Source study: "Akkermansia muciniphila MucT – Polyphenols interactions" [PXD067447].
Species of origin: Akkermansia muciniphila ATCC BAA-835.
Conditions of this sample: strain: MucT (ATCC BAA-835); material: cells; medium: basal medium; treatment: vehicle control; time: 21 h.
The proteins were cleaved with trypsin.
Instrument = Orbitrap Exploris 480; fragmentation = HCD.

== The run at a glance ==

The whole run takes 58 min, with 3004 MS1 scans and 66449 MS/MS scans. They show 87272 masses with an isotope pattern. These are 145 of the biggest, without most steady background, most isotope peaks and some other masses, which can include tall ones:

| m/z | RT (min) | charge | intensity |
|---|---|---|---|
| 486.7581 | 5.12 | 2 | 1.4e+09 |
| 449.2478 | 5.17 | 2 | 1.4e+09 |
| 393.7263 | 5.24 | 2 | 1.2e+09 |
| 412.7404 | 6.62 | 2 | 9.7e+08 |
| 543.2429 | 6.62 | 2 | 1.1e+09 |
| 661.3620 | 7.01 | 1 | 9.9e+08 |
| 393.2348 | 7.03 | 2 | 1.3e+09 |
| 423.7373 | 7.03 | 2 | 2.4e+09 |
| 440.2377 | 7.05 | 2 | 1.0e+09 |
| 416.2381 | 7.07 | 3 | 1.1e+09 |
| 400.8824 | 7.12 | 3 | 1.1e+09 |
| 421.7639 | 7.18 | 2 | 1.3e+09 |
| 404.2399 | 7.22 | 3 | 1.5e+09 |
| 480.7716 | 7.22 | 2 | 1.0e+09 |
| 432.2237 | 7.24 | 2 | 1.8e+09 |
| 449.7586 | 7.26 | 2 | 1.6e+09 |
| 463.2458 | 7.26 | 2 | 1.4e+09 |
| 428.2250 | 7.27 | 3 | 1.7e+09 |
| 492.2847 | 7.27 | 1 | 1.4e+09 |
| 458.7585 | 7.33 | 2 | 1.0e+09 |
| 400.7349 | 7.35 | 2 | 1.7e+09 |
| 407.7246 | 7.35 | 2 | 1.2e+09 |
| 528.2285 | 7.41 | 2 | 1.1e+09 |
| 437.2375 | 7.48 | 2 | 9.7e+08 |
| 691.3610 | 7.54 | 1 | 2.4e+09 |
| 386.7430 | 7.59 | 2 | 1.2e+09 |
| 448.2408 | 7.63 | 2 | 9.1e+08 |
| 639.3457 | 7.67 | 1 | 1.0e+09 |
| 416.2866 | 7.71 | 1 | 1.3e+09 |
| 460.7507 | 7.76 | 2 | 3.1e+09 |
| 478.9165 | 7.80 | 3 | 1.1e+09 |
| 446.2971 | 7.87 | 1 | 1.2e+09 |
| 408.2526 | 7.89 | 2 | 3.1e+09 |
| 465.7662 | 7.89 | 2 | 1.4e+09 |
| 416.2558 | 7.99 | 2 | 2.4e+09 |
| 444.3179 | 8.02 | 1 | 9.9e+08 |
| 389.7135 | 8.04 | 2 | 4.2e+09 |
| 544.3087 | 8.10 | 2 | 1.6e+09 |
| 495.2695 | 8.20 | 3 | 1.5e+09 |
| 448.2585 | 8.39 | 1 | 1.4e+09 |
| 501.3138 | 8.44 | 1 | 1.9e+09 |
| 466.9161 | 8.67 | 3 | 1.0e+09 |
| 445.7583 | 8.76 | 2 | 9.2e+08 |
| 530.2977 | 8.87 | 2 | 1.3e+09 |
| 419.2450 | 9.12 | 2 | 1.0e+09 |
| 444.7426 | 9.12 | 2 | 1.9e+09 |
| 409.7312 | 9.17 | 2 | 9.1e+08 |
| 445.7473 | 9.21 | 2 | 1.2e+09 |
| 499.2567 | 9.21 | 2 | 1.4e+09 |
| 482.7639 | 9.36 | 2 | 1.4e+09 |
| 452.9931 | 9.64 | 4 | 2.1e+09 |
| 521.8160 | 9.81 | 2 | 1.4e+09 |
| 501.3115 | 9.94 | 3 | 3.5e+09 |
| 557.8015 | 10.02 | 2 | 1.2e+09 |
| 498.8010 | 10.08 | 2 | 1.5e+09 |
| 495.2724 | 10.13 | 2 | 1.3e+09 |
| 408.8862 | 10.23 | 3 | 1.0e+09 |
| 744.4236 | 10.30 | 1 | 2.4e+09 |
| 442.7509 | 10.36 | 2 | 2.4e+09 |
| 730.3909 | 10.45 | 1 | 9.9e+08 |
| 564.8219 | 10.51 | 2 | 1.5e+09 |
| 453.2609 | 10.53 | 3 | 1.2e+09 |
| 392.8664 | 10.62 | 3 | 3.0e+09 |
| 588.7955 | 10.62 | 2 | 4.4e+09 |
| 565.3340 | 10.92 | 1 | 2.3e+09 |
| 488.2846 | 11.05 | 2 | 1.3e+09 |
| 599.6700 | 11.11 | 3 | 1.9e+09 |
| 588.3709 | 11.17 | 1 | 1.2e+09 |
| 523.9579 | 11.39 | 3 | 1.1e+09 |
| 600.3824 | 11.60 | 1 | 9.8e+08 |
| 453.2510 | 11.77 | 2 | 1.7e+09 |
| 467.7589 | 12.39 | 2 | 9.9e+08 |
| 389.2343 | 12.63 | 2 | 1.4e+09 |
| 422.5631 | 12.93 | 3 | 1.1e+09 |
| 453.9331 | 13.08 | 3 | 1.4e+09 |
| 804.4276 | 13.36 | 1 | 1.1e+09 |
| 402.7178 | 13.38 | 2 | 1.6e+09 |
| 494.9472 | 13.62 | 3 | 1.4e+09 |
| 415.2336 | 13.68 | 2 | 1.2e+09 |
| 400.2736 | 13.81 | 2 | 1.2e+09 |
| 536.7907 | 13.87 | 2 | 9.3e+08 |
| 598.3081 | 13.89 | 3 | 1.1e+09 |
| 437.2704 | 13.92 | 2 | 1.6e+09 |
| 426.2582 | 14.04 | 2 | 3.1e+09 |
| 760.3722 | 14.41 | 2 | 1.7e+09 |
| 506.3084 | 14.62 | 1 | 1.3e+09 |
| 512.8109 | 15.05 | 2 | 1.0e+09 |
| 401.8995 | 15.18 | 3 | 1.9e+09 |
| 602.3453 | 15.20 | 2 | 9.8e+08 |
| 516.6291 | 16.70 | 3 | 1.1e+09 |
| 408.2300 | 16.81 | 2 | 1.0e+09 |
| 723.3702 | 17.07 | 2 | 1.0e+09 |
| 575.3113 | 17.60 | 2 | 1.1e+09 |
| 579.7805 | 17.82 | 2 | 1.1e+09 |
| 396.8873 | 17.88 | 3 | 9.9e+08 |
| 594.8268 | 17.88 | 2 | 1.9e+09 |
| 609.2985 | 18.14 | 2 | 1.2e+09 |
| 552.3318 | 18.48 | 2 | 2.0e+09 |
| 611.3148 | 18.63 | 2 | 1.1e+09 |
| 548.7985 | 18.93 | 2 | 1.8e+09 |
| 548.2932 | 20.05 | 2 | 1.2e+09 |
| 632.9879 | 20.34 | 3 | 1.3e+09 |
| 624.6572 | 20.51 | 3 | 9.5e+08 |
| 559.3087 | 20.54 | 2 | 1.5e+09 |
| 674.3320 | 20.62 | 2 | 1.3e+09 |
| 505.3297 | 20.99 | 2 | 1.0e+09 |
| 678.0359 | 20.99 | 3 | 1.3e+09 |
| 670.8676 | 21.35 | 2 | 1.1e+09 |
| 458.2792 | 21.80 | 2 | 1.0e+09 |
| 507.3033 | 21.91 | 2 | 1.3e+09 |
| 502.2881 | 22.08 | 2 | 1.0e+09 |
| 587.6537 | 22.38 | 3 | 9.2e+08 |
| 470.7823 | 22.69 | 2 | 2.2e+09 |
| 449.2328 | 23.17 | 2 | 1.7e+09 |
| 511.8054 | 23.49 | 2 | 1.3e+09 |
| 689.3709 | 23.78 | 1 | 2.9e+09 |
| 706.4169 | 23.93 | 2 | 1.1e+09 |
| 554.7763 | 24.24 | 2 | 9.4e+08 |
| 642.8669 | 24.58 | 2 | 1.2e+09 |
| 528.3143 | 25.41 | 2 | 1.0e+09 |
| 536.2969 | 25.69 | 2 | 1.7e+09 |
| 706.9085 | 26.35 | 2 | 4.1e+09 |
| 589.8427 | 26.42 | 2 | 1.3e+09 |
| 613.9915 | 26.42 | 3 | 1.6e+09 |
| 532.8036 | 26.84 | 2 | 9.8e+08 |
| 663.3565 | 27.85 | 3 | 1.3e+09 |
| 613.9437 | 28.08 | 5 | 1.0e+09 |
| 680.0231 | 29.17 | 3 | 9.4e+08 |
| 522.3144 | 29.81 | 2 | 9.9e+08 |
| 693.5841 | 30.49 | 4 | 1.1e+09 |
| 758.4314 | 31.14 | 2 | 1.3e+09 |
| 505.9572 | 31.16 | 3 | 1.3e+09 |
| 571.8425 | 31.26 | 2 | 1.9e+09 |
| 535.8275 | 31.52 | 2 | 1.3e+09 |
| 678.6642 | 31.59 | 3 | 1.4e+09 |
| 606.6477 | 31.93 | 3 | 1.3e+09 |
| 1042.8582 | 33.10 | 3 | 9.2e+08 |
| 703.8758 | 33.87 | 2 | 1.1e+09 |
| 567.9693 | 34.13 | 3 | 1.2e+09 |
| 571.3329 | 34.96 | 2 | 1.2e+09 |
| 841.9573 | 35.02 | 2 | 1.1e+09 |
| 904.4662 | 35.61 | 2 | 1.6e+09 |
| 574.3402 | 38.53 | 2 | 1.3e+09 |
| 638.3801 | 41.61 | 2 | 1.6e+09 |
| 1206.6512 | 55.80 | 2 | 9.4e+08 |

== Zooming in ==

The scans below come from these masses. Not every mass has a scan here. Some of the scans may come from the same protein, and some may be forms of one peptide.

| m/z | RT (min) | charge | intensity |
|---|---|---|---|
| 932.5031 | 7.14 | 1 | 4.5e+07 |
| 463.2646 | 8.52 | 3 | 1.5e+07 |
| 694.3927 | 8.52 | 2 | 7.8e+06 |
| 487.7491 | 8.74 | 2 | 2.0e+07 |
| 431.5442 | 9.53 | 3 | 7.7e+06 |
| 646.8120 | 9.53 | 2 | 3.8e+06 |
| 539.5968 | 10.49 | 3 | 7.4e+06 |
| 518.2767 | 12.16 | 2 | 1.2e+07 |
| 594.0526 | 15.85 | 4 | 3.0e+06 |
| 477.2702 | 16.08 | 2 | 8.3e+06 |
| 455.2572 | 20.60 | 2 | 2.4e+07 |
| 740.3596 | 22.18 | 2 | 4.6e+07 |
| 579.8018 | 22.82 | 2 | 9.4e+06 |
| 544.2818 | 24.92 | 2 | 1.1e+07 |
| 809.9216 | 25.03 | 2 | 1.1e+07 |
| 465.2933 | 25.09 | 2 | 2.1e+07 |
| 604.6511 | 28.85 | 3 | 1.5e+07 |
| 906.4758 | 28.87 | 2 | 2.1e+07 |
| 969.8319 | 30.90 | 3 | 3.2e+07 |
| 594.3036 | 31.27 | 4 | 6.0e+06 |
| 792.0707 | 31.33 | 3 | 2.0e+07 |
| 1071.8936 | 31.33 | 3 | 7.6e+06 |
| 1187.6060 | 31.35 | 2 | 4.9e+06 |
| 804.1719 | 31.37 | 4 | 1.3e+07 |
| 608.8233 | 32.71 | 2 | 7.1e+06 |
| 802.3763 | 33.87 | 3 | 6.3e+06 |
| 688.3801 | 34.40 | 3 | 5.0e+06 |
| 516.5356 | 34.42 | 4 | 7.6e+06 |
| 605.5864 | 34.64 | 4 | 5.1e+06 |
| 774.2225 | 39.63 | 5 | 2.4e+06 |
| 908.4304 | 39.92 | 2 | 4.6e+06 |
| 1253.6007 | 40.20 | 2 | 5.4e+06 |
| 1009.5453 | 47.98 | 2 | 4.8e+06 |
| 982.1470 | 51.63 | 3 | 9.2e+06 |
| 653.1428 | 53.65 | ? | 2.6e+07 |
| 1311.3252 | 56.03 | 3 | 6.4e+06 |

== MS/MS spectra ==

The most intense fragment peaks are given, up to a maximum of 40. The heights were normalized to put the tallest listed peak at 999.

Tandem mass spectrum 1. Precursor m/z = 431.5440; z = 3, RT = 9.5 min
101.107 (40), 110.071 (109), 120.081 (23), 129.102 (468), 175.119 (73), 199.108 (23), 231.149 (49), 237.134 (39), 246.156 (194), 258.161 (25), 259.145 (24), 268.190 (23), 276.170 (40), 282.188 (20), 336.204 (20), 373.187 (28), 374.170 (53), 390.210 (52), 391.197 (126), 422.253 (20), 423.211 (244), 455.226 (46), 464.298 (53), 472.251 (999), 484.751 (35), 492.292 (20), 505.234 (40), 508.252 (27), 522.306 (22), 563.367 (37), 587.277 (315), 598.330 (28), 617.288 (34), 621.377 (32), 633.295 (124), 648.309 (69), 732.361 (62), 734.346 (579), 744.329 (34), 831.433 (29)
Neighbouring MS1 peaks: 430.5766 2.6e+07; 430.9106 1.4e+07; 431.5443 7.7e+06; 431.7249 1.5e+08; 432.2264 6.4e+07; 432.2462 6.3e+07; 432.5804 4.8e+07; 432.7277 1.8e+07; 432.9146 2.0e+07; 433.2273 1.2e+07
Labelled peaks:
ion	m/z
y1+	175.119
y6+	648.309
b5+	508.252
Imm-H	110.071
Top candidate: HAVEAHGGMLDR (confidence 90%)
Looks chimeric with: VKVHVVGADGTGR, 3+, precursor 432.25. Ions: y4+ 390.210, b4+ 464.298, y5+ 505.234, b5+ 563.367, y7+ 633.295, y8+ 732.361, y9+ 831.433

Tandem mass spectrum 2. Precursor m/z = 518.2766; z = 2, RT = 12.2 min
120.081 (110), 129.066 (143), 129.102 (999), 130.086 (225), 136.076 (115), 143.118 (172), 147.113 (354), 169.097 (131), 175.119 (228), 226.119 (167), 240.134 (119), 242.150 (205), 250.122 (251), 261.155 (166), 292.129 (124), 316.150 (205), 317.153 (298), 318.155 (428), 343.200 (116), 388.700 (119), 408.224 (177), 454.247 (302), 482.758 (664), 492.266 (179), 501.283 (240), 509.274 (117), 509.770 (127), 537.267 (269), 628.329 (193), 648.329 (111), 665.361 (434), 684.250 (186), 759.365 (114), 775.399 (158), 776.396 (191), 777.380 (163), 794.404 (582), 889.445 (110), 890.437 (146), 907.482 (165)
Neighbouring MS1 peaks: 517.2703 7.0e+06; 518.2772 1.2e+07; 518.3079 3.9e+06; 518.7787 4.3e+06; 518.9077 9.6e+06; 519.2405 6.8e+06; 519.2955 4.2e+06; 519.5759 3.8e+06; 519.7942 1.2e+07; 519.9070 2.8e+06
Labelled peaks:
ion	m/z
y1+	147.113
y2+	261.155
y3+	408.224
y4+	537.267
y5+	665.361
y6+	794.404
y7+	907.482
y7++	454.247
y8++	482.758
b2+	129.066
b3+	242.150
b6+	628.329
b7+	775.399
b8+	889.445
y1-H2O+	129.102
y1-NH3+	130.086
y5-NH3+	648.329
y6-H2O+	776.396
y6-NH3+	777.380
y6-H2O++	388.700
precursor-H2O++	509.274
Imm-F	120.081
Top candidate: AGLEKEFNK (confidence 99%)

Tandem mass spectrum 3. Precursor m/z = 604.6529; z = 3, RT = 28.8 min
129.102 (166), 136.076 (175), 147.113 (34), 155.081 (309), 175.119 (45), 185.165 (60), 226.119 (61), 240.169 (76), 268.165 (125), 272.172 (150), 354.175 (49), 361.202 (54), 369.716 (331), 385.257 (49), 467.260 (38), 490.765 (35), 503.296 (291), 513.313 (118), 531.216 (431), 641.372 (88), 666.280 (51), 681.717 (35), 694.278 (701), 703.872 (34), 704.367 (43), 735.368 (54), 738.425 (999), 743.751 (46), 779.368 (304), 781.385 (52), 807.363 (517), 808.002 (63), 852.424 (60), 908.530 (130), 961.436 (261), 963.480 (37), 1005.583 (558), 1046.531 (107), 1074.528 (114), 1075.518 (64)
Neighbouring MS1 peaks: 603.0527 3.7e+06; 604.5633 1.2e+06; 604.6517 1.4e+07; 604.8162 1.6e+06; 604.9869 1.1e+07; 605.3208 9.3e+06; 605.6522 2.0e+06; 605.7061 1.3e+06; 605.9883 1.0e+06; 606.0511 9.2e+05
Labelled peaks:
ion	m/z
y1+	175.119
y2+	272.172
y3+	385.257
y4+	513.313
y5+	641.372
y6+	738.425
y6++	369.716
y8+	908.530
y9+	1005.583
y9++	503.296
b5+	531.216
b6+	694.278
b7+	807.363
b9+	961.436
b10+	1074.528
y6-NH3++	361.202
a6+	666.280
a7+	779.368
a10+	1046.531
internal-PG	155.081
internal-PQ	226.119
internal-IPG	268.165
internal-PQQ	354.175
internal-LPQQ	467.260
Imm-Y	136.076
Top candidate: RGDSDYIPGLPQQIPR (confidence 99%)

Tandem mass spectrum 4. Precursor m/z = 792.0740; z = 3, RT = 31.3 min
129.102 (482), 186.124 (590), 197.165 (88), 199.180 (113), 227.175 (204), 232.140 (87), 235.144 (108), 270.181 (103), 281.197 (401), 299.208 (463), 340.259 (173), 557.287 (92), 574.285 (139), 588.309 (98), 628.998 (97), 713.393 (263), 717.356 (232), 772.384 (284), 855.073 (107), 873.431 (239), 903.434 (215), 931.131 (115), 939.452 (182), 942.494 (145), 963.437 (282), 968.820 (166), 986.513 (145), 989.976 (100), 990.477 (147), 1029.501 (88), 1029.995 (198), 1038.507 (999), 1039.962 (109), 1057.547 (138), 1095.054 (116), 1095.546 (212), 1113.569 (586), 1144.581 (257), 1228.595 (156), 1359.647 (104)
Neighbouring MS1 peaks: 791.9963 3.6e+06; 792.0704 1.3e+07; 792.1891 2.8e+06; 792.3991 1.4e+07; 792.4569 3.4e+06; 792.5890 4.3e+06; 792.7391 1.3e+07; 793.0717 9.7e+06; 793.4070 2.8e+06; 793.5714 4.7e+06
Labelled peaks:
ion	m/z
y2+	232.140
y5+	588.309
y6+	717.356
y7+	903.434
y9+	1113.569
y9++	557.287
y10+	1228.595
y11+	1359.647
y16++	939.452
y17++	989.976
y18++	1038.507
y19++	1095.054
b2+	186.124
b3+	299.208
y18-H2O++	1029.501
y18-NH3++	1029.995
b3-H2O+	281.197
y17++ M+1	990.477
Top candidate: GKLPTGPINHMDPLWEQVEGR (confidence 99%)
Looks chimeric with: LILVSAITPTPSGEGK, 2+, precursor 791.95. Ions: b2+ 227.175, b3+ 340.259, y6+ 574.285, y8+ 772.384, y9+ 873.431, y10+ 986.513, y11+ 1057.547, y12+ 1144.581

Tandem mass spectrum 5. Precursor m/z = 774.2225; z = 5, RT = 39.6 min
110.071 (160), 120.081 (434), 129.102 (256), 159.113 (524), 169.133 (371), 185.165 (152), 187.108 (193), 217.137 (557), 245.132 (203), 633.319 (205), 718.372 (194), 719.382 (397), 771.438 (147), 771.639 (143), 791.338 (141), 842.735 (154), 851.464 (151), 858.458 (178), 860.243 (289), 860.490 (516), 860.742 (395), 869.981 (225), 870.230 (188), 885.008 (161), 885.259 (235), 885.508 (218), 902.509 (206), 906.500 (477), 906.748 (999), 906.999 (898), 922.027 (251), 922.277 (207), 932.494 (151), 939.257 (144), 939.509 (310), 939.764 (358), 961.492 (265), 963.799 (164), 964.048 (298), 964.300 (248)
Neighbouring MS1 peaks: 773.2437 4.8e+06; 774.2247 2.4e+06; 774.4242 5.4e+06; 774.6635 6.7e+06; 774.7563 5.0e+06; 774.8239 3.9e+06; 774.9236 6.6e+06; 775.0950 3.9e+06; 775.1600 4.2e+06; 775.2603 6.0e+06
Labelled peaks: no ion series assigned
Top candidate: no reliable match

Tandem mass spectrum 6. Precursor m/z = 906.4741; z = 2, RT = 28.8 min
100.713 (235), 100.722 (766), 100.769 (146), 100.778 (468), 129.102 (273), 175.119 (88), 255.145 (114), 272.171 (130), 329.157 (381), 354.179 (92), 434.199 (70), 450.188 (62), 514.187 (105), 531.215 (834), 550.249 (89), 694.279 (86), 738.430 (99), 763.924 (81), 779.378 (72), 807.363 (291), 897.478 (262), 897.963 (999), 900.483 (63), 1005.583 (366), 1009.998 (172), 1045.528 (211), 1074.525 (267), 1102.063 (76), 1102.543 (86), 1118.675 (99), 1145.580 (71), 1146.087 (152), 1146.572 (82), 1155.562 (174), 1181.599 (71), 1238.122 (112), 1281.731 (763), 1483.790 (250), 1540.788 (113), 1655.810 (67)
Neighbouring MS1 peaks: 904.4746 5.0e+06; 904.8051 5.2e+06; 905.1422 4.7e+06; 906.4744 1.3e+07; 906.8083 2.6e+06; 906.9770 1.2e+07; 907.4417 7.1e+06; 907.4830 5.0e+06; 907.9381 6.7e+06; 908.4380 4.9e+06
Same neutral mass as scan 3, at another charge and at about the same time. Recurring here: that scan's b5+, b6+, b7+, b10+, y1+, y2+, y6+ and y9+.
Labelled peaks:
ion	m/z
y1+	175.119
y2+	272.171
y6+	738.430
y9+	1005.583
y10+	1118.675
y11+	1281.731
y13+	1483.790
b3+	329.157
b5+	531.215
b6+	694.279
b7+	807.363
b10+	1074.525
b14+	1540.788
y2-NH3+	255.145
b5-NH3+	514.187
precursor-NH3++	897.963
internal-PQQ	354.179
Top candidate: RGDSDYIPGLPQQIPR (confidence 99%)

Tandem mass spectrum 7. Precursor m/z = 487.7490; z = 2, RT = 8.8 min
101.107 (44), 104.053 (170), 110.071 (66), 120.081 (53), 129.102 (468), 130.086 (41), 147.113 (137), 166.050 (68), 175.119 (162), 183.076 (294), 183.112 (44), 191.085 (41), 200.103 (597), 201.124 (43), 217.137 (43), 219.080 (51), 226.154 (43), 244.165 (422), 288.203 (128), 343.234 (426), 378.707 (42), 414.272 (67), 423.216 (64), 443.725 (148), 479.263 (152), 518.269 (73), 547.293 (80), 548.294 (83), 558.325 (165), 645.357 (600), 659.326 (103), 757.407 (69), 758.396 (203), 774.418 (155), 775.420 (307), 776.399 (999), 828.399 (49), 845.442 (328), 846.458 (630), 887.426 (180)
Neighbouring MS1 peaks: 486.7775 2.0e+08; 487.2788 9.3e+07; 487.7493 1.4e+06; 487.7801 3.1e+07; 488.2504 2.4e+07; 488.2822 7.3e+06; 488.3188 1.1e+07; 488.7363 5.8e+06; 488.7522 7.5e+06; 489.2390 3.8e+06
Labelled peaks:
ion	m/z
y1+	175.119
y6+	518.269
y9+	845.442
a2+	201.124
Top candidate: EVVEAGTGGR (confidence 60%) or EVIEGGTGGR (confidence 5%)
The fragments do not clearly separate these candidates.

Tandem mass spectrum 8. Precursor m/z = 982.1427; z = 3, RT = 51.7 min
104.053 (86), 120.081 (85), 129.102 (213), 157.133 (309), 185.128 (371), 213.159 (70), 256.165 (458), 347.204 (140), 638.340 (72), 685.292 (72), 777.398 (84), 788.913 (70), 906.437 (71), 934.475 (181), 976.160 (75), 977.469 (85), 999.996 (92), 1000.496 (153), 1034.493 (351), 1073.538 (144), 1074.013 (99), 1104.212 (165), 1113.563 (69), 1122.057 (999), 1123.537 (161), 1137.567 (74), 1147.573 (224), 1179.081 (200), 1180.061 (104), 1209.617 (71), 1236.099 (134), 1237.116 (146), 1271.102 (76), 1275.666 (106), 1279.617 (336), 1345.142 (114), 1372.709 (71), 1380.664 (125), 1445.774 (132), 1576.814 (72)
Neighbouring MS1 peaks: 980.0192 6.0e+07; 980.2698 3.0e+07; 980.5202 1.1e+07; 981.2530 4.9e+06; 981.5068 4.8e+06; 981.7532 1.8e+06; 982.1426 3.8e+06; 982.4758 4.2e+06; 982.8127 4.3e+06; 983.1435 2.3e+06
Labelled peaks:
ion	m/z
y3+	347.204
y7+	777.398
y8+	906.437
y9+	977.469
y10+	1034.493
y11+	1147.573
y12+	1275.666
y12++	638.340
y14+	1445.774
y15+	1576.814
y15++	788.913
y17++	934.475
y18++	999.996
y19++	1073.538
y20++	1122.057
y21++	1179.081
y22++	1236.099
y23++	1279.617
y24++	1345.142
y25++	1380.664
b2+	185.128
b3+	256.165
y23-NH3++	1271.102
b7-NH3+	685.292
a2+	157.133
Imm-M	104.053
Imm-F	120.081
y18++ M+1	1000.496
Top candidate: ALAMSNNPFMYQMGLKLGAEALMDTAR (confidence 99%)

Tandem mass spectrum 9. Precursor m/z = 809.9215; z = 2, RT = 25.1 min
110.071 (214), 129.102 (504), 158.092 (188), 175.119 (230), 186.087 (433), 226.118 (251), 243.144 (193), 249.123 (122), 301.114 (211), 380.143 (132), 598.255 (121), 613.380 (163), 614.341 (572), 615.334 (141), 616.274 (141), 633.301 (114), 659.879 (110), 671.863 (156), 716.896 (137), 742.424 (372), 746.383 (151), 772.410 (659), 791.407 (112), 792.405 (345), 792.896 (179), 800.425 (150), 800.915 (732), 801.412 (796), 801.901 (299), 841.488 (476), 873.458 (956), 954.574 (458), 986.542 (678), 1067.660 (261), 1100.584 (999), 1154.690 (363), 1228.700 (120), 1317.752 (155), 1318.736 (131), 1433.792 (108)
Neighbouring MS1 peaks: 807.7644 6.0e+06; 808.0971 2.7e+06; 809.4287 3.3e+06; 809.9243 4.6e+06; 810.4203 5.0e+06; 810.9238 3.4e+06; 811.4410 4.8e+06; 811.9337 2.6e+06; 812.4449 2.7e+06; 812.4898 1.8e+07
Labelled peaks:
ion	m/z
y1+	175.119
y5+	614.341
y7+	772.410
y8+	873.458
y9+	986.542
y10+	1100.584
y12++	671.863
b5+	633.301
b6+	746.383
y1-NH3+	158.092
b5-NH3+	616.274
a2+	249.123
precursor-H2O++	800.915
precursor-NH3++	801.412
internal-NK	243.144
Top candidate: EFNKNLTGTPGVWR (confidence 99%)

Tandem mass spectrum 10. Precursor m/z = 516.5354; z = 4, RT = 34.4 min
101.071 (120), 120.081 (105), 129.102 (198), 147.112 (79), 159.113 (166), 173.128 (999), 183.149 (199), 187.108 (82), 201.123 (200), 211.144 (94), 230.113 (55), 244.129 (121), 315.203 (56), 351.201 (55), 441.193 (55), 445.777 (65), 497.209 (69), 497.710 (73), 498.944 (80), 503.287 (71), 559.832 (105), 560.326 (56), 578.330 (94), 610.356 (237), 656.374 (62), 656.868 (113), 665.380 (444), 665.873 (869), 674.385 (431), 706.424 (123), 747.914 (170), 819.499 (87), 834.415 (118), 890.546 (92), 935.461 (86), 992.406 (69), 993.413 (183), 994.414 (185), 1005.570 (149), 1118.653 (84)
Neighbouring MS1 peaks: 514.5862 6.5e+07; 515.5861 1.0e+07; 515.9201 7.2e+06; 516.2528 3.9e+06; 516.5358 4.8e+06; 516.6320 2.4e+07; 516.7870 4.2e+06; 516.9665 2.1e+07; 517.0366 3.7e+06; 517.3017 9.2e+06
Labelled peaks:
ion	m/z
y1+	147.112
y12++	747.914
y12+++	498.944
y1-H2O+	129.102
Imm-F	120.081
Top candidate: LGGGAAAAPIVKEFFETEKK (confidence 60%)
Looks chimeric with: TVQTLDALKNLGFK, 3+, precursor 516.63. Ions: b2+ 201.123, y3+ 351.201, y5+ 578.330, y6+ 706.424, y8+ 890.546, y9+ 1005.570, y10+ 1118.653

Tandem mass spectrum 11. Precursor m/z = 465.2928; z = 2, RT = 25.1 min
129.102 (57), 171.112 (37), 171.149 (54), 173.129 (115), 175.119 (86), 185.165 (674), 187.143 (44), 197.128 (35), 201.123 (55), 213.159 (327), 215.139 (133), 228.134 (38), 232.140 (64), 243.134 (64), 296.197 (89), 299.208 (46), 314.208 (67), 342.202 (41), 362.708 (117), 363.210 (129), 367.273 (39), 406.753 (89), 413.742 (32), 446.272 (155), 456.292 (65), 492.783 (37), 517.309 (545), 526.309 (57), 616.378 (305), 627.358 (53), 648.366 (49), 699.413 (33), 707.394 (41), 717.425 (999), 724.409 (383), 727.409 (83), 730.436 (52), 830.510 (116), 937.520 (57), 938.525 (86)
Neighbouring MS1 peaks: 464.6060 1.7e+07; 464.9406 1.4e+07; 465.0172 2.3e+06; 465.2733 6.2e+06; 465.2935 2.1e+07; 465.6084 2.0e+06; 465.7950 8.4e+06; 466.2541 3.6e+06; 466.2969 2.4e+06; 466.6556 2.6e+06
Labelled peaks:
ion	m/z
y1+	175.119
y4+	446.272
y5+	517.309
y6+	616.378
y7+	717.425
y8+	830.510
b2+	213.159
b3+	314.208
y7-H2O+	699.413
y8-H2O++	406.753
b3-H2O+	296.197
a2+	185.165
internal-VA	171.112
internal-TV-CO	173.129
internal-LT-CO	187.143
internal-LT-H2O	197.128
internal-TV	201.123
internal-LT	215.139
Top candidate: VLTVASALR (confidence 99%)
Looks chimeric with: VLELGGVPTTHIR, 3+, precursor 464.61. Ions: b3+ 342.202, y4+ 526.309, y5+ 627.358, y6+ 724.409, y9+ 937.520

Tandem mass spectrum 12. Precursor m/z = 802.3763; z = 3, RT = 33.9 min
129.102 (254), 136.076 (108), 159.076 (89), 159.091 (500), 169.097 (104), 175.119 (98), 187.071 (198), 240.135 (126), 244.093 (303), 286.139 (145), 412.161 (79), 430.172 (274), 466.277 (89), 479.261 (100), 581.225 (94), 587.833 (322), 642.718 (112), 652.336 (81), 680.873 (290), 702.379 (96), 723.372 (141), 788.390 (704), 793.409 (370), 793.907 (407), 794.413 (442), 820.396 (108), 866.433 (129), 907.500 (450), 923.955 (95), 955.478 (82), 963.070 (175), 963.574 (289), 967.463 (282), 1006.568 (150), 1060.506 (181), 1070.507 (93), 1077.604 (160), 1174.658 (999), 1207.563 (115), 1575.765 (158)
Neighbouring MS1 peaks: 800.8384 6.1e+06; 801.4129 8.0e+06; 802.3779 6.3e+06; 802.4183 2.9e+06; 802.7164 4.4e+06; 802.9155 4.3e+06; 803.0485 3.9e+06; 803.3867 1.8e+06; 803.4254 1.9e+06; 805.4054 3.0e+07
Labelled peaks:
ion	m/z
y1+	175.119
y7+	955.478
y8+	1070.507
y9+	1207.563
y13+	1575.765
y13++	788.390
y15++	866.433
y16++	923.955
y17++	967.463
y18++	1060.506
b2+	187.071
b3+	286.139
a2+	159.076
Imm-Y	136.076
Imm-W	159.091
Top candidate: DAVWSDGVPVTAHDFVYAYHR (confidence 90%)
Looks chimeric with: QDWPAVIAAADKYR, 2+, precursor 802.41. Ions: b2+ 244.093, b3+ 430.172, y3+ 466.277, y7+ 794.413, y8+ 907.500, y9+ 1006.568, y10+ 1077.604, y11+ 1174.658

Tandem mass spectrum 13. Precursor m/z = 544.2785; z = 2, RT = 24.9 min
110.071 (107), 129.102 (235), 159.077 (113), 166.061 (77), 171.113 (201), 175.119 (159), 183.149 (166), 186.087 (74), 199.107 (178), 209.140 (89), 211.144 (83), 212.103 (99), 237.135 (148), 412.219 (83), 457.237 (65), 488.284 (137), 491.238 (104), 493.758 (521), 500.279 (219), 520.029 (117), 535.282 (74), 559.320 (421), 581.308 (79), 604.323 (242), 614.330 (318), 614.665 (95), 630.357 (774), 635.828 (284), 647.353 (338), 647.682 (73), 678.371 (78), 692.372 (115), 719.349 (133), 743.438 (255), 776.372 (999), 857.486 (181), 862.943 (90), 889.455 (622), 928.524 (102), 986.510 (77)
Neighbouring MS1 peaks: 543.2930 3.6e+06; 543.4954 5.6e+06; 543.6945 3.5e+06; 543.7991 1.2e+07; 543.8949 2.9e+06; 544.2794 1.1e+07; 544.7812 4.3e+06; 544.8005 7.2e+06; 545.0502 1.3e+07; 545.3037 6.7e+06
Labelled peaks:
ion	m/z
y1+	175.119
y4+	491.238
y5+	604.323
y6+	719.349
y7+	776.372
y8+	889.455
y9+	986.510
y9++	493.758
b2+	199.107
a2+	171.113
precursor-H2O++	535.282
Top candidate: TPLGDINCVR (confidence 90%)
Looks chimeric with: ASANLAAALER, 2+, precursor 543.80. Ions: b2+ 159.077, b5+ 457.237, y4+ 488.284, y5+ 559.320, y6+ 630.357, y7+ 743.438, y8+ 857.486, y9+ 928.524

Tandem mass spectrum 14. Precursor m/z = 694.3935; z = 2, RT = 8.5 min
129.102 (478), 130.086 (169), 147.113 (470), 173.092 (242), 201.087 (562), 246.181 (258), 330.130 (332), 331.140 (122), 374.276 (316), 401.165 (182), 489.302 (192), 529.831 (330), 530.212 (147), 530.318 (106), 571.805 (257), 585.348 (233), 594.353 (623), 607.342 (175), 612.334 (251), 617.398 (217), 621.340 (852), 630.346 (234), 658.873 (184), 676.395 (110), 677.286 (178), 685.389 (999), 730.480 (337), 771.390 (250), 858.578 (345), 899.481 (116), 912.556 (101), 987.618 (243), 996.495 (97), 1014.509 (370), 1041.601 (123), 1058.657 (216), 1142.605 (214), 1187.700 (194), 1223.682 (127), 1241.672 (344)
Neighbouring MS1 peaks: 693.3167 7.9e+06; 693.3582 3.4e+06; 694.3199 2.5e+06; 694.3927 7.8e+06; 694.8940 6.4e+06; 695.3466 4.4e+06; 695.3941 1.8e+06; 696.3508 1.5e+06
Labelled peaks:
ion	m/z
y1+	147.113
y2+	246.181
y3+	374.276
y4+	489.302
y5+	617.398
y6+	730.480
y7+	858.578
y8+	987.618
y9+	1058.657
y9++	529.831
y10+	1187.700
y10++	594.353
y11++	658.873
b2+	201.087
b3+	330.130
b4+	401.165
b5+	530.212
b7+	771.390
b8+	899.481
b9+	1014.509
b10+	1142.605
b10++	571.805
b11+	1241.672
b11++	621.340
y1-H2O+	129.102
y1-NH3+	130.086
y10-H2O++	585.348
b9-H2O+	996.495
b11-H2O++	612.334
a2+	173.092
precursor-H2O++	685.389
Top candidate: AEEAEKLKDKVK (confidence 99%)

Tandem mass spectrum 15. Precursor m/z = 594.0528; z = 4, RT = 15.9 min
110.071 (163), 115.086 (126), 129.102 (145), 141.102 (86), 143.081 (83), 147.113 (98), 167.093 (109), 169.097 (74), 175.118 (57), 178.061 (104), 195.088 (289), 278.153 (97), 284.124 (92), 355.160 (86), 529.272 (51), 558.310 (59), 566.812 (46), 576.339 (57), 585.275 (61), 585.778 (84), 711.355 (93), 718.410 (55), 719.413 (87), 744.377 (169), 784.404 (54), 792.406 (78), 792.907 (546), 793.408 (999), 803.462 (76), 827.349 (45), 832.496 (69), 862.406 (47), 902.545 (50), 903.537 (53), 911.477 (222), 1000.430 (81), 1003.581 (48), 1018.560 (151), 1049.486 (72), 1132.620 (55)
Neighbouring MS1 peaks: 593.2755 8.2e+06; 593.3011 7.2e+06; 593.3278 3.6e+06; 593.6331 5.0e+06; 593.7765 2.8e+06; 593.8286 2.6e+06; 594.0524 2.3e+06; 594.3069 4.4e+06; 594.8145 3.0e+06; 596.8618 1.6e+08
Labelled peaks:
ion	m/z
y1+	147.113
y7+	803.462
y9+	1003.581
y10+	1132.620
y10++	566.812
y19+++	711.355
y20+++	744.377
b2+	143.081
y1-H2O+	129.102
a2+	115.086
Top candidate: AAVEQRGEDDAVETVDLGDKKK (confidence 90%)

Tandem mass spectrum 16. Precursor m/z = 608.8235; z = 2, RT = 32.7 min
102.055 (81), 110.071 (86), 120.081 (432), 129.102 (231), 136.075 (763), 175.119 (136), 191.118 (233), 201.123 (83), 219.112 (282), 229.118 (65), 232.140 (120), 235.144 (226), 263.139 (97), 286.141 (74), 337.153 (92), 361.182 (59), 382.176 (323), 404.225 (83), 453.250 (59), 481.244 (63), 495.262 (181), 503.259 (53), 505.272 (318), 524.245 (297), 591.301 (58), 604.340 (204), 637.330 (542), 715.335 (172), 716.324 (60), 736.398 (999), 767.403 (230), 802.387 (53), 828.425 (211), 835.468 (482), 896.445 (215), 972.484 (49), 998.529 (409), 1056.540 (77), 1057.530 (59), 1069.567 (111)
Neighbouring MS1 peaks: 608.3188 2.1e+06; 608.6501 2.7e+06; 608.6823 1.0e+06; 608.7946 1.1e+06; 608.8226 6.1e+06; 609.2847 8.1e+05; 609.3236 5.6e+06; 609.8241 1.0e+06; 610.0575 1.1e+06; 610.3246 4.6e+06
Labelled peaks:
ion	m/z
y1+	175.119
y2+	232.140
y3+	361.182
y4+	524.245
y5+	637.330
y6+	736.398
y7+	835.468
y8+	998.529
y9+	1069.567
b2+	219.112
b3+	382.176
b4+	481.244
a2+	191.118
a4+	453.250
internal-YV-CO	235.144
internal-YV	263.139
Imm-E	102.055
Imm-F	120.081
Imm-Y	136.075
Top candidate: FAYVVLYEGR (confidence 99%)

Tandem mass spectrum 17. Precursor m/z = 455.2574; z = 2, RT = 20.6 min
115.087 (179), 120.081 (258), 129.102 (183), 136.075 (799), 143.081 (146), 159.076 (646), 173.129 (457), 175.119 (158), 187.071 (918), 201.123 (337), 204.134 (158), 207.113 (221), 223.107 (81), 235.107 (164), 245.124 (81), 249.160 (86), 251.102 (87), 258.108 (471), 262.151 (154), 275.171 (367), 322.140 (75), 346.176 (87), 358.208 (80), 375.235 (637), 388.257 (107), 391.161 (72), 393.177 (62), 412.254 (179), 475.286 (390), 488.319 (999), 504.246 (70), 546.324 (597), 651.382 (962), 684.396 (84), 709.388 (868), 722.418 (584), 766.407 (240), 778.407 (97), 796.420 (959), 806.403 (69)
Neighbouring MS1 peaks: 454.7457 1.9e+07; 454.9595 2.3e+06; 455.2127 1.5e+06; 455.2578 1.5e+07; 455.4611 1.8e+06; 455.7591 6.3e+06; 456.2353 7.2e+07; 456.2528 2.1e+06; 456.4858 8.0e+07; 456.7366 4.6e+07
Labelled peaks:
ion	m/z
y2+	204.134
y3+	275.171
y4+	388.257
y5+	475.286
y6+	546.324
y7+	709.388
y8+	796.420
b2+	201.123
y1-H2O+	129.102
y8-H2O+	778.407
b3-H2O+	346.176
b5-H2O+	504.246
a2+	173.129
internal-AS	159.076
internal-YA-CO	207.113
internal-SY-CO	223.107
internal-YA	235.107
internal-SY	251.102
internal-SYA	322.140
Imm-Y	136.075
Top candidate: LSYASIAGK (confidence 99%)

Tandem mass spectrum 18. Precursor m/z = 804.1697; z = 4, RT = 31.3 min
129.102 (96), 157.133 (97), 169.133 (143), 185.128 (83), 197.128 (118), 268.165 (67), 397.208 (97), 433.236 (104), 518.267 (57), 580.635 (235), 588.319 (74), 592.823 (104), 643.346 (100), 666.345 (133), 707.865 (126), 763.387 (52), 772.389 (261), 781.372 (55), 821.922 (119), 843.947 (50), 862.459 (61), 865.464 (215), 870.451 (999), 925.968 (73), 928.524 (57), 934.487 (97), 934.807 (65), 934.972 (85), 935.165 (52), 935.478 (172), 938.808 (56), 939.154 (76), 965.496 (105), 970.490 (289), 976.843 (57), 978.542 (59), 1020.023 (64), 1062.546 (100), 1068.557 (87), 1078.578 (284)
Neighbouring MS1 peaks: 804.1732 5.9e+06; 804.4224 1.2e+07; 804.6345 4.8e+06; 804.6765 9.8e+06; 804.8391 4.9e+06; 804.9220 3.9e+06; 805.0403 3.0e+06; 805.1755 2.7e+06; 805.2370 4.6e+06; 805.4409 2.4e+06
Labelled peaks:
ion	m/z
y11++	592.823
y12++	643.346
y13++	707.865
y14++	772.389
y15++	821.922
y16++	870.451
y16+++	580.635
y17++	934.972
y18++	970.490
y19++	1020.023
y20++	1068.557
y26+++	934.487
b2+	185.128
b9+	965.496
b10+	1078.578
b11++	588.319
y14-H2O++	763.387
y17-H2O++	925.968
a2+	157.133
internal-PV-CO	169.133
internal-PV	197.128
internal-PVA	268.165
internal-PVAE	397.208
internal-PPKDDI	666.345
y17++ M+1	935.478
Top candidate: AIIDPPKDDIPVAEPVEETPETAAAALRER (confidence 90%)

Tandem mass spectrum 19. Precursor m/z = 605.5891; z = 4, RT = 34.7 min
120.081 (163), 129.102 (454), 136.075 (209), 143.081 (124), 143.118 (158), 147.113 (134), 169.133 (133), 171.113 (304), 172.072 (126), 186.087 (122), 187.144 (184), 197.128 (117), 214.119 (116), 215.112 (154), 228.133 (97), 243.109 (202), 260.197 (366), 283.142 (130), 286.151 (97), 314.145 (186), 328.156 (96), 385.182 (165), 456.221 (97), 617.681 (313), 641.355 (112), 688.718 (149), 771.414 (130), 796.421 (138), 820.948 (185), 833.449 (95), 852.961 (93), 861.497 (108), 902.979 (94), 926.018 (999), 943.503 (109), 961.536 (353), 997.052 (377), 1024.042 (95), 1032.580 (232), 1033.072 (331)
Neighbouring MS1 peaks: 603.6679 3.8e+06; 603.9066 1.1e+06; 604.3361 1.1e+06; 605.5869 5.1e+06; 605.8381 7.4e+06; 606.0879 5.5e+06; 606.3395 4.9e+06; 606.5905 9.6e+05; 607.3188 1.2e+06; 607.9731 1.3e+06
Labelled peaks:
ion	m/z
y1+	147.113
y2+	260.197
y7+	861.497
y12++	771.414
y13++	820.948
y15++	926.018
y15+++	617.681
y16++	961.536
y16+++	641.355
y17++	997.052
y18++	1032.580
y18+++	688.718
b2+	171.113
b3+	228.133
y1-H2O+	129.102
a2+	143.118
internal-AA	143.081
internal-GGG	172.072
internal-GGA	186.087
internal-AAA	214.119
internal-GGGA	243.109
Imm-F	120.081
Top candidate: LGGGAAAAPIVKEFFETEKKDIK (confidence 99%)

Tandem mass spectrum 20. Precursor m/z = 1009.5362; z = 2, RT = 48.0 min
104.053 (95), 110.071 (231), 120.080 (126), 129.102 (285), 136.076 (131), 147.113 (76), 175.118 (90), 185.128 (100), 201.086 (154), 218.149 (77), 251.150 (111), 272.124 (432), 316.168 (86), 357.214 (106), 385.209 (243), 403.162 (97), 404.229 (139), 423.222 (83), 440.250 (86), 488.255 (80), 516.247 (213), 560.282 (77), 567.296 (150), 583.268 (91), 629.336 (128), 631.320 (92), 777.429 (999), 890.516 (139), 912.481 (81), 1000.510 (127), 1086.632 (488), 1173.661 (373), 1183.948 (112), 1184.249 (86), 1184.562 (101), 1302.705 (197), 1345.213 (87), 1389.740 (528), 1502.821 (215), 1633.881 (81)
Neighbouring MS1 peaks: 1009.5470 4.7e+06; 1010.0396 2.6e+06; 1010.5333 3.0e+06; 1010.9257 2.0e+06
Labelled peaks:
ion	m/z
y1+	147.113
y2+	218.149
y3+	404.229
y4+	567.296
y6+	777.429
y7+	890.516
y9+	1086.632
y10+	1173.661
y11+	1302.705
y12+	1389.740
y13+	1502.821
y14+	1633.881
b2+	201.086
b3+	272.124
b4+	385.209
b5+	516.247
b6+	629.336
y1-H2O+	129.102
a4+	357.214
a5+	488.255
internal-AL	185.128
internal-ALM	316.168
internal-PLYW	560.282
internal-PLYWA	631.320
Imm-M	104.053
Imm-Y	136.076
Top candidate: AEALMLSESPVIPLYWAK (confidence 99%)

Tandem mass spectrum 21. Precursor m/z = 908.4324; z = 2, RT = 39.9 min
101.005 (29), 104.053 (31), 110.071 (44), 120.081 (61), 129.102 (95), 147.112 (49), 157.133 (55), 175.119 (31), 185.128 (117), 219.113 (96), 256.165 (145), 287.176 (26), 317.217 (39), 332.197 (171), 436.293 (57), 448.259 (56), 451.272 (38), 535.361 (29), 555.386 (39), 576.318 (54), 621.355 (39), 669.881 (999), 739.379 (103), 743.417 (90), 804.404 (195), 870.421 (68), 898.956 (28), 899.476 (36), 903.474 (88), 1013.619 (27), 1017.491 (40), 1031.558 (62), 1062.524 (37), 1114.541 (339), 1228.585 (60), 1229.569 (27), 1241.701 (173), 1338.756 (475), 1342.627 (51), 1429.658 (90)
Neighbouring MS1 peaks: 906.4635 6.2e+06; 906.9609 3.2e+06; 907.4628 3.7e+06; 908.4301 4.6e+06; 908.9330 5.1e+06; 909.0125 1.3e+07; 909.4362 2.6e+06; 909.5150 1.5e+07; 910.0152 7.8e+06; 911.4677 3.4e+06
Relative to scan 8, the neutral mass is about 1128.56 Da lighter. Shared peaks include scan 8's b2+ and b3+. Shifted by that mass: that scan's y12+ to 147.112 (y1+ here), y14+ to 317.217 (y3+ here), y15+ to 448.259 (y4+ here).
Labelled peaks:
ion	m/z
y1+	147.112
y3+	317.217
y4+	448.259
y5+	576.318
y6+	739.379
y7+	870.421
y8+	1017.491
y9+	1114.541
y10+	1228.585
y11+	1342.627
y12+	1429.658
b2+	185.128
b3+	256.165
y1-H2O+	129.102
a2+	157.133
Imm-M	104.053
Imm-F	120.081
Top candidate: ALAMSNNPFMYQMGLK (confidence 99%)
Looks chimeric with: FALFPPLKVPAGMSVSR, 2+, precursor 909.01. Ions: y1+ 175.119, b2+ 219.113, b3+ 332.197, y8+ 804.404, y9+ 903.474, b9+ 1013.619, y12+ 1241.701, y13+ 1338.756

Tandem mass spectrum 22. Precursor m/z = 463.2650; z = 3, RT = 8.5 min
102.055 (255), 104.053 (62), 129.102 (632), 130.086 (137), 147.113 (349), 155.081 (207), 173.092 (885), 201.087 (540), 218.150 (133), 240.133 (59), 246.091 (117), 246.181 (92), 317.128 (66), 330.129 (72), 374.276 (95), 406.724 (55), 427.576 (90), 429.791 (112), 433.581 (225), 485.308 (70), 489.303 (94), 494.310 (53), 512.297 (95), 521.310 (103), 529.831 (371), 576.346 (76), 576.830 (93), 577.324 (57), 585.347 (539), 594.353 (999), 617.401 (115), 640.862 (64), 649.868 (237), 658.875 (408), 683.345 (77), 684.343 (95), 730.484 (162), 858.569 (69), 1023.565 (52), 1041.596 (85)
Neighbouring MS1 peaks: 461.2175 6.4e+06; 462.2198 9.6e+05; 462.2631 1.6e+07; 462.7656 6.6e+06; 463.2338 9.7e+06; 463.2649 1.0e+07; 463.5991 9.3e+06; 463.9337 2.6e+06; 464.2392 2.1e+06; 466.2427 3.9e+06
The same neutral mass as scan 14, in a different charge state and at about the same time. Recurring here: that scan's y3+, y4+, y5+, y6+, y7+, y9++, y10++ and y11++.
Labelled peaks:
ion	m/z
y1+	147.113
y2+	246.181
y3+	374.276
y4+	489.303
y5+	617.401
y6+	730.484
y7+	858.569
y7++	429.791
y8++	494.310
y9++	529.831
y10++	594.353
y11++	658.875
b2+	201.087
b3+	330.129
y1-H2O+	129.102
y1-NH3+	130.086
y8-H2O++	485.308
y10-H2O++	585.347
y11-H2O++	649.868
a2+	173.092
Imm-E	102.055
Top candidate: AEEAEKLKDKVK (confidence 99%)

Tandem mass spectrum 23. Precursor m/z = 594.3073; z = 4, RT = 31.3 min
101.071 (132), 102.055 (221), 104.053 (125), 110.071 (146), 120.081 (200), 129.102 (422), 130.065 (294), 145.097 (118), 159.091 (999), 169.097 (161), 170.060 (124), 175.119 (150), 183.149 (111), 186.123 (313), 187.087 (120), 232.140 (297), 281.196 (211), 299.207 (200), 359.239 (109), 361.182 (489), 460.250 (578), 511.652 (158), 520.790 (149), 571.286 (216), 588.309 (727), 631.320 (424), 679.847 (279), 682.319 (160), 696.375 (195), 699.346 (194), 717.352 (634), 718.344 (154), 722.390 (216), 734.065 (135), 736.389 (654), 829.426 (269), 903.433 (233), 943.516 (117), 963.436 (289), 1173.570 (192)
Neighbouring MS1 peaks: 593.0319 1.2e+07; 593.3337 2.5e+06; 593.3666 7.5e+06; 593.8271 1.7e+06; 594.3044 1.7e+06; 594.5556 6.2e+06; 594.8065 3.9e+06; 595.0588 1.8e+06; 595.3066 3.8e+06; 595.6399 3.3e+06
The same neutral mass as scan 4, at another charge and at about the same time. Recurring here: that scan's b2+, b3+, y2+, y5+, y6+ and y7+.
Labelled peaks:
ion	m/z
y1+	175.119
y2+	232.140
y3+	361.182
y4+	460.250
y5+	588.309
y6+	717.352
y7+	903.433
b2+	186.123
b3+	299.207
b12++	631.320
b13++	679.847
b14++	736.389
b15++	829.426
y5-NH3+	571.286
y6-H2O+	699.346
b2-NH3+	169.097
b3-H2O+	281.196
Imm-Q	101.071
Imm-E	102.055
Imm-M	104.053
Imm-H	110.071
Imm-W	159.091
Top candidate: GKLPTGPINHMDPLWEQVEGR (confidence 99%)

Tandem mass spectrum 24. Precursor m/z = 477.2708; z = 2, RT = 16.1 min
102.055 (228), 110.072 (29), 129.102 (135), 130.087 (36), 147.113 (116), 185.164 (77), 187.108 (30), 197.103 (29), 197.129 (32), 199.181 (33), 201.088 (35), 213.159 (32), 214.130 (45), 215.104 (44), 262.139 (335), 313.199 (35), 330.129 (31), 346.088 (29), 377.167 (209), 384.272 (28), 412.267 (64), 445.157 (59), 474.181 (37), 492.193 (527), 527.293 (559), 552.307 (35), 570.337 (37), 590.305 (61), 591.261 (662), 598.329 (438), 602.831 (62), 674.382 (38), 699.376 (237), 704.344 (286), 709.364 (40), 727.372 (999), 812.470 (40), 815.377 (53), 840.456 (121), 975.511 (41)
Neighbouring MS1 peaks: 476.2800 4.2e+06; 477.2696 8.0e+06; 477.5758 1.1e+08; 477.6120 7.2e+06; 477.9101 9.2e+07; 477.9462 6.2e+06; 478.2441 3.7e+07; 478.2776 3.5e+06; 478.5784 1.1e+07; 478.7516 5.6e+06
Labelled peaks:
ion	m/z
y6+	590.305
y7+	727.372
y8+	840.456
a2+	199.181
Imm-H	110.072
Top candidate: LLHPGFGGR (confidence 90%)
Looks chimeric with: GRVVDAEIVDDDK, 3+, precursor 477.58. Ions: y1+ 147.113, b2+ 214.130, y2+ 262.139, b3+ 313.199, y3+ 377.167, b4+ 412.267, y4+ 492.193, b5+ 527.293, y5+ 591.261, b6+ 598.329, y6+ 704.344

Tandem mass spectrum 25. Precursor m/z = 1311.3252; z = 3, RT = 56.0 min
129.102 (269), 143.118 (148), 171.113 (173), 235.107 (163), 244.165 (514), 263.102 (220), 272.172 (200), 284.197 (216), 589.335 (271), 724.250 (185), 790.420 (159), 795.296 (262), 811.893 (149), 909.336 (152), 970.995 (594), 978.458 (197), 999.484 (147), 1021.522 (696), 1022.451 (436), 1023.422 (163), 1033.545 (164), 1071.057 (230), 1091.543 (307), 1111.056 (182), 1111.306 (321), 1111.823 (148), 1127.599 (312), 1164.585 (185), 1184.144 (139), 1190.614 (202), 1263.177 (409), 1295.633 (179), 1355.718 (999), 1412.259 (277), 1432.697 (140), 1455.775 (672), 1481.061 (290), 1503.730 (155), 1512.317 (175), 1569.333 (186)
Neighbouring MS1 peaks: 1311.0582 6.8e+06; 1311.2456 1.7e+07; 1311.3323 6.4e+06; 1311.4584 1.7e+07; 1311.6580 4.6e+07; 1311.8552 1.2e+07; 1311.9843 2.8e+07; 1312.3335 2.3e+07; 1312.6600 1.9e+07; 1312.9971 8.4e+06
Labelled peaks:
ion	m/z
y2+	272.172
y7+	790.420
y10+	1033.545
y11+	1164.585
y12+	1295.633
y13+	1432.697
y14+	1503.730
y18++	970.995
y19++	1021.522
y20++	1071.057
y21++	1127.599
y22++	1184.144
y24++	1263.177
y26++	1355.718
y27++	1412.259
y28++	1455.775
y29++	1512.317
y30++	1569.333
b2+	263.102
b7+	724.250
b8+	795.296
b9+	909.336
a2+	235.107
internal-IG-CO	143.118
internal-IG	171.113
Top candidate: DFMSGDAANLSIGQGTLLVTPLQVAHMMSGVANGYLPR (confidence 99%)

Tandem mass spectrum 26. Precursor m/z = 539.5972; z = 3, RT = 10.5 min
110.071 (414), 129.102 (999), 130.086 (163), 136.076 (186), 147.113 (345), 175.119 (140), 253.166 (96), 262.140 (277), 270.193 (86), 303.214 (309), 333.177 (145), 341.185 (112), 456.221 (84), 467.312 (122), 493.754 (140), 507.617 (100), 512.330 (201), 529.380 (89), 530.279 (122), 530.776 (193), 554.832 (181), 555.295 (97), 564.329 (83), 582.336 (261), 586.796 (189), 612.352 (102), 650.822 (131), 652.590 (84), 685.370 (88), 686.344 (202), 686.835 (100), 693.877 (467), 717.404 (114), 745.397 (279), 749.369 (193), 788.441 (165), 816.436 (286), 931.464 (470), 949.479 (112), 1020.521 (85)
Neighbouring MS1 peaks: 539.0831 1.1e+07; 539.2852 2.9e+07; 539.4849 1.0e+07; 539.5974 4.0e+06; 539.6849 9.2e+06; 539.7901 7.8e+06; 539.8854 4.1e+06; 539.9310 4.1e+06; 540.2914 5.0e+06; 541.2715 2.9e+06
Labelled peaks:
ion	m/z
y1+	175.119
y2+	303.214
y8++	493.754
y9++	586.796
y10++	650.822
y11++	686.344
y5-H2O+	685.370
Top candidate: SGTAQWGPEREDKR (confidence 90%)
Looks chimeric with: RGIGPTYADK, 2+, precursor 539.29. Ions: y1+ 147.113, y2+ 262.140, y3+ 333.177, b6+ 582.336, b7+ 745.397, b8+ 816.436, b9+ 931.464

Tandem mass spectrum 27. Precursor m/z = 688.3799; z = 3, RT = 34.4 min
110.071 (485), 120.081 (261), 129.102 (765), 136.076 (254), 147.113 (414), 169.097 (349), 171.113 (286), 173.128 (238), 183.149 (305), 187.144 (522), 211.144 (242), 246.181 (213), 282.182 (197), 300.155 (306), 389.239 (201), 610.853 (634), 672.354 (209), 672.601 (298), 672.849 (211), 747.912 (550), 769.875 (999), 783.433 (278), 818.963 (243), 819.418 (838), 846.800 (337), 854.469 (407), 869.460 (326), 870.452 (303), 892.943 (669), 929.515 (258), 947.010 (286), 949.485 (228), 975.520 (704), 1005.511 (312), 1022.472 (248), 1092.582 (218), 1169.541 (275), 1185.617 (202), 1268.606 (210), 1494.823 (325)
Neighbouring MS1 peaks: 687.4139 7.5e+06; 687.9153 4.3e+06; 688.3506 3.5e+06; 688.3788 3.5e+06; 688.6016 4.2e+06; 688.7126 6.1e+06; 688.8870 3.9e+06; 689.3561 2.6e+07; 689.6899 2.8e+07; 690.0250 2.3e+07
Compared with scan 19, the neutral mass is about 356.21 Da lighter. Shared peaks include scan 19's b2+ and y1+. Moved by the same mass, divided by the ion's charge: that scan's y15++ to 747.912 (y12++ here), y16++ to 783.433 (y13++ here), y18++ to 854.469 (y15++ here).
Labelled peaks:
ion	m/z
y1+	147.113
y9+	1185.617
y12+	1494.823
y12++	747.912
y13++	783.433
y15++	854.469
y18++	947.010
y19++	975.520
b2+	171.113
y1-H2O+	129.102
Imm-F	120.081
Top candidate: LGGGAAAAPIVKEFFETEKK (confidence 90%)
Looks chimeric with: APIFVGGGVVFGPRPCDYSK, 3+, precursor 689.35. Ions: b2+ 169.097, b3+ 282.182, y9+ 1022.472, y10+ 1169.541, y11+ 1268.606

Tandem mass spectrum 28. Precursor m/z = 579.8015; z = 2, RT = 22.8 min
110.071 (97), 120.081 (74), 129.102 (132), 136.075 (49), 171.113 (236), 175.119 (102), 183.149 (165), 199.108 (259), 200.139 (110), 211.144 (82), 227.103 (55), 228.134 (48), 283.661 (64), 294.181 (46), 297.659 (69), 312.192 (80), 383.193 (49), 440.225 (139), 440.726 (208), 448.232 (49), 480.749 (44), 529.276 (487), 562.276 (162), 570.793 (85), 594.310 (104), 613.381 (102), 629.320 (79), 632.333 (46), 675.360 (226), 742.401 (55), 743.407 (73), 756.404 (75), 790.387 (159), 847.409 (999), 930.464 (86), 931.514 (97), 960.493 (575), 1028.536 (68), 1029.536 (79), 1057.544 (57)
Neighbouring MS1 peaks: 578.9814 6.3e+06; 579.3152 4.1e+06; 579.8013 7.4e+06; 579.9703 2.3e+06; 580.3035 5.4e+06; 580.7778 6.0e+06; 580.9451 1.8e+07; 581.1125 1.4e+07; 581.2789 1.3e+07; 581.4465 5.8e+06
Relative to scan 13, the neutral mass is about 71.05 Da heavier. The peaks in common include that scan's b2+ and y1+. Shifted by that mass: scan 13's y4+ to 562.276, y5+ to 675.360, y6+ to 790.387, y7+ to 847.409, y8+ to 960.493.
Labelled peaks:
ion	m/z
y1+	175.119
y3+	448.232
y4+	562.276
y5+	675.360
y6+	790.387
y7+	847.409
y8+	960.493
y8++	480.749
y9+	1057.544
y9++	529.276
b2+	199.108
b3+	312.192
b3-H2O+	294.181
a2+	171.113
precursor-H2O++	570.793
internal-PL-CO	183.149
internal-IN-CO	200.139
internal-PL	211.144
internal-IN	228.134
internal-PLGD	383.193
Top candidate: TPLGDINC[+71.0371]VR (confidence 75%)

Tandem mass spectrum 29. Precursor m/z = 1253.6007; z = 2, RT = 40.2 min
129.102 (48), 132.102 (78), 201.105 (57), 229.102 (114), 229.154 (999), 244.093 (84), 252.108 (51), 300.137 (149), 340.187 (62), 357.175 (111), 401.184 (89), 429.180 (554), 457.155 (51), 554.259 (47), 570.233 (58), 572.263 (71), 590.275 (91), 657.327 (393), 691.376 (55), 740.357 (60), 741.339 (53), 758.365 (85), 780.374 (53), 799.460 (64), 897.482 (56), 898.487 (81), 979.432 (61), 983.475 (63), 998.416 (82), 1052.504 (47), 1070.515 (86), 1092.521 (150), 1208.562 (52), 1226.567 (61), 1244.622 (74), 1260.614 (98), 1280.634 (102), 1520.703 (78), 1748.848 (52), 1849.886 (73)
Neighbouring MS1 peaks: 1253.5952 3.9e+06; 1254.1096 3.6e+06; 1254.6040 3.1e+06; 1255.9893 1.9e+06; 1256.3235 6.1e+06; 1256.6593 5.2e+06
Labelled peaks:
ion	m/z
y1+	132.102
y2+	229.154
y6+	657.327
y11+	1226.567
y16+	1748.848
b6+	590.275
b8+	758.365
b10+	983.475
b11+	1070.515
b13+	1280.634
b18+	1849.886
y3-H2O+	340.187
y11-H2O+	1208.562
b4-H2O+	357.175
b6-H2O+	572.263
b8-H2O+	740.357
b8-NH3+	741.339
b11-H2O+	1052.504
precursor-H2O++	1244.622
internal-PM-CO	201.105
internal-PM	229.102
internal-PMA	300.137
internal-PMAE	429.180
internal-PEDD	457.155
Top candidate: STSVNTPAPQSPLPEDDIPMAEPL (confidence 90%)

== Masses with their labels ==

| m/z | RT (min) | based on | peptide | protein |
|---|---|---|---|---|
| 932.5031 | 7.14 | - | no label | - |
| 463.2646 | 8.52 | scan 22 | AEEAEKLKDKVK | Peptidoglycan glycosyltransferase (B2UNY2) |
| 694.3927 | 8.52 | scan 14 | AEEAEKLKDKVK | Peptidoglycan glycosyltransferase (B2UNY2) |
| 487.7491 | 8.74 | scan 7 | EVVEAGTGGR (uncertain) | Peptidoglycan glycosyltransferase (B2UNY2), if the peptide is right |
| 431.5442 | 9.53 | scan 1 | HAVEAHGGMLDR | 4-phytase (B2ULU5) |
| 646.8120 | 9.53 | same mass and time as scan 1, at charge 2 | HAVEAHGGMLDR | 4-phytase (B2ULU5) |
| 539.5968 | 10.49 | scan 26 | SGTAQWGPEREDKR | Peptidoglycan glycosyltransferase (B2UNY2) |
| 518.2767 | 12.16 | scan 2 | AGLEKEFNK | Peptidoglycan glycosyltransferase (B2UNY2) |
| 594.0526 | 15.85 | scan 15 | AAVEQRGEDDAVETVDLGDKKK | Peptidoglycan glycosyltransferase (B2UNY2) |
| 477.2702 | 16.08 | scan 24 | LLHPGFGGR | 4-phytase (B2ULU5) |
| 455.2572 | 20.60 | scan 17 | LSYASIAGK | Peptidoglycan glycosyltransferase (B2UNY2) |
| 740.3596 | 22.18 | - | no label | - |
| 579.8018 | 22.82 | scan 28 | TPLGDINC[+71.0371]VR (uncertain) | Peptidoglycan glycosyltransferase (B2UNY2), if the peptide is right |
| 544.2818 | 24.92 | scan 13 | TPLGDINCVR | Peptidoglycan glycosyltransferase (B2UNY2) |
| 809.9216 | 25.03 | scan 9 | EFNKNLTGTPGVWR | Peptidoglycan glycosyltransferase (B2UNY2) |
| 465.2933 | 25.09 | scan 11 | VLTVASALR | Peptidoglycan glycosyltransferase (B2UNY2) |
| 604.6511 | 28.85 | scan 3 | RGDSDYIPGLPQQIPR | Peptidoglycan glycosyltransferase (B2UNY2) |
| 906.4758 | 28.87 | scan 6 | RGDSDYIPGLPQQIPR | Peptidoglycan glycosyltransferase (B2UNY2) |
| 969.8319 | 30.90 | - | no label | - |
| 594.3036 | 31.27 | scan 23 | GKLPTGPINHMDPLWEQVEGR | Peptidoglycan glycosyltransferase (B2UNY2) |
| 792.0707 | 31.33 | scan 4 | GKLPTGPINHMDPLWEQVEGR | Peptidoglycan glycosyltransferase (B2UNY2) |
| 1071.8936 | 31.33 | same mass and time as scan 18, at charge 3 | AIIDPPKDDIPVAEPVEETPETAAAALRER | Peptidoglycan glycosyltransferase (B2UNY2) |
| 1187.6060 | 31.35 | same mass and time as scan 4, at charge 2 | GKLPTGPINHMDPLWEQVEGR | Peptidoglycan glycosyltransferase (B2UNY2) |
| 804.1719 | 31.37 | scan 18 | AIIDPPKDDIPVAEPVEETPETAAAALRER | Peptidoglycan glycosyltransferase (B2UNY2) |
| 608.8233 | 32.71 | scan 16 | FAYVVLYEGR | Peptidoglycan glycosyltransferase (B2UNY2) |
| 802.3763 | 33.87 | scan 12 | DAVWSDGVPVTAHDFVYAYHR | 4-phytase (B2ULU5) |
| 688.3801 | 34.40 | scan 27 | LGGGAAAAPIVKEFFETEKK | Peptidoglycan glycosyltransferase (B2UNY2) |
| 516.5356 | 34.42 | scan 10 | LGGGAAAAPIVKEFFETEKK (uncertain) | Peptidoglycan glycosyltransferase (B2UNY2), if the peptide is right |
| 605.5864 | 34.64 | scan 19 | LGGGAAAAPIVKEFFETEKKDIK | Peptidoglycan glycosyltransferase (B2UNY2) |
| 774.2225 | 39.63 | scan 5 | no label | - |
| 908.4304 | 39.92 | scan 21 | ALAMSNNPFMYQMGLK | Peptidoglycan glycosyltransferase (B2UNY2) |
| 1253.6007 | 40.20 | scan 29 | STSVNTPAPQSPLPEDDIPMAEPL | Peptidoglycan glycosyltransferase (B2UNY2) |
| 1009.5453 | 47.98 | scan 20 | AEALMLSESPVIPLYWAK | 4-phytase (B2ULU5) |
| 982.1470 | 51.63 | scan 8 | ALAMSNNPFMYQMGLKLGAEALMDTAR | Peptidoglycan glycosyltransferase (B2UNY2) |
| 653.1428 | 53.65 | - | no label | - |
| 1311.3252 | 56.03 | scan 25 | DFMSGDAANLSIGQGTLLVTPLQVAHMMSGVANGYLPR | Peptidoglycan glycosyltransferase (B2UNY2) |

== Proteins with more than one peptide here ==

- Scans 1, 12, 20 and 24: 4 peptides of 4-phytase (Amuc_0145, B2ULU5). These scans cover residues 98-127, 265-276 and 563-580 of its 619 residues.
- Scans 2, 3, 4, 6, 8, 9, 11, 13, 14, 15, 16, 17, 18, 19, 21, 22, 23, 25, 26, 27 and 29: 18 peptides of Peptidoglycan glycosyltransferase (Amuc_0514, B2UNY2). These scans cover residues 44-65, 214-225, 257-296, 406-414, 443-479, 511-548, 603-625, 640-649, 654-706, 779-794 and 799-822 of its 822 residues. Scans 7, 10 and 28 may belong here too.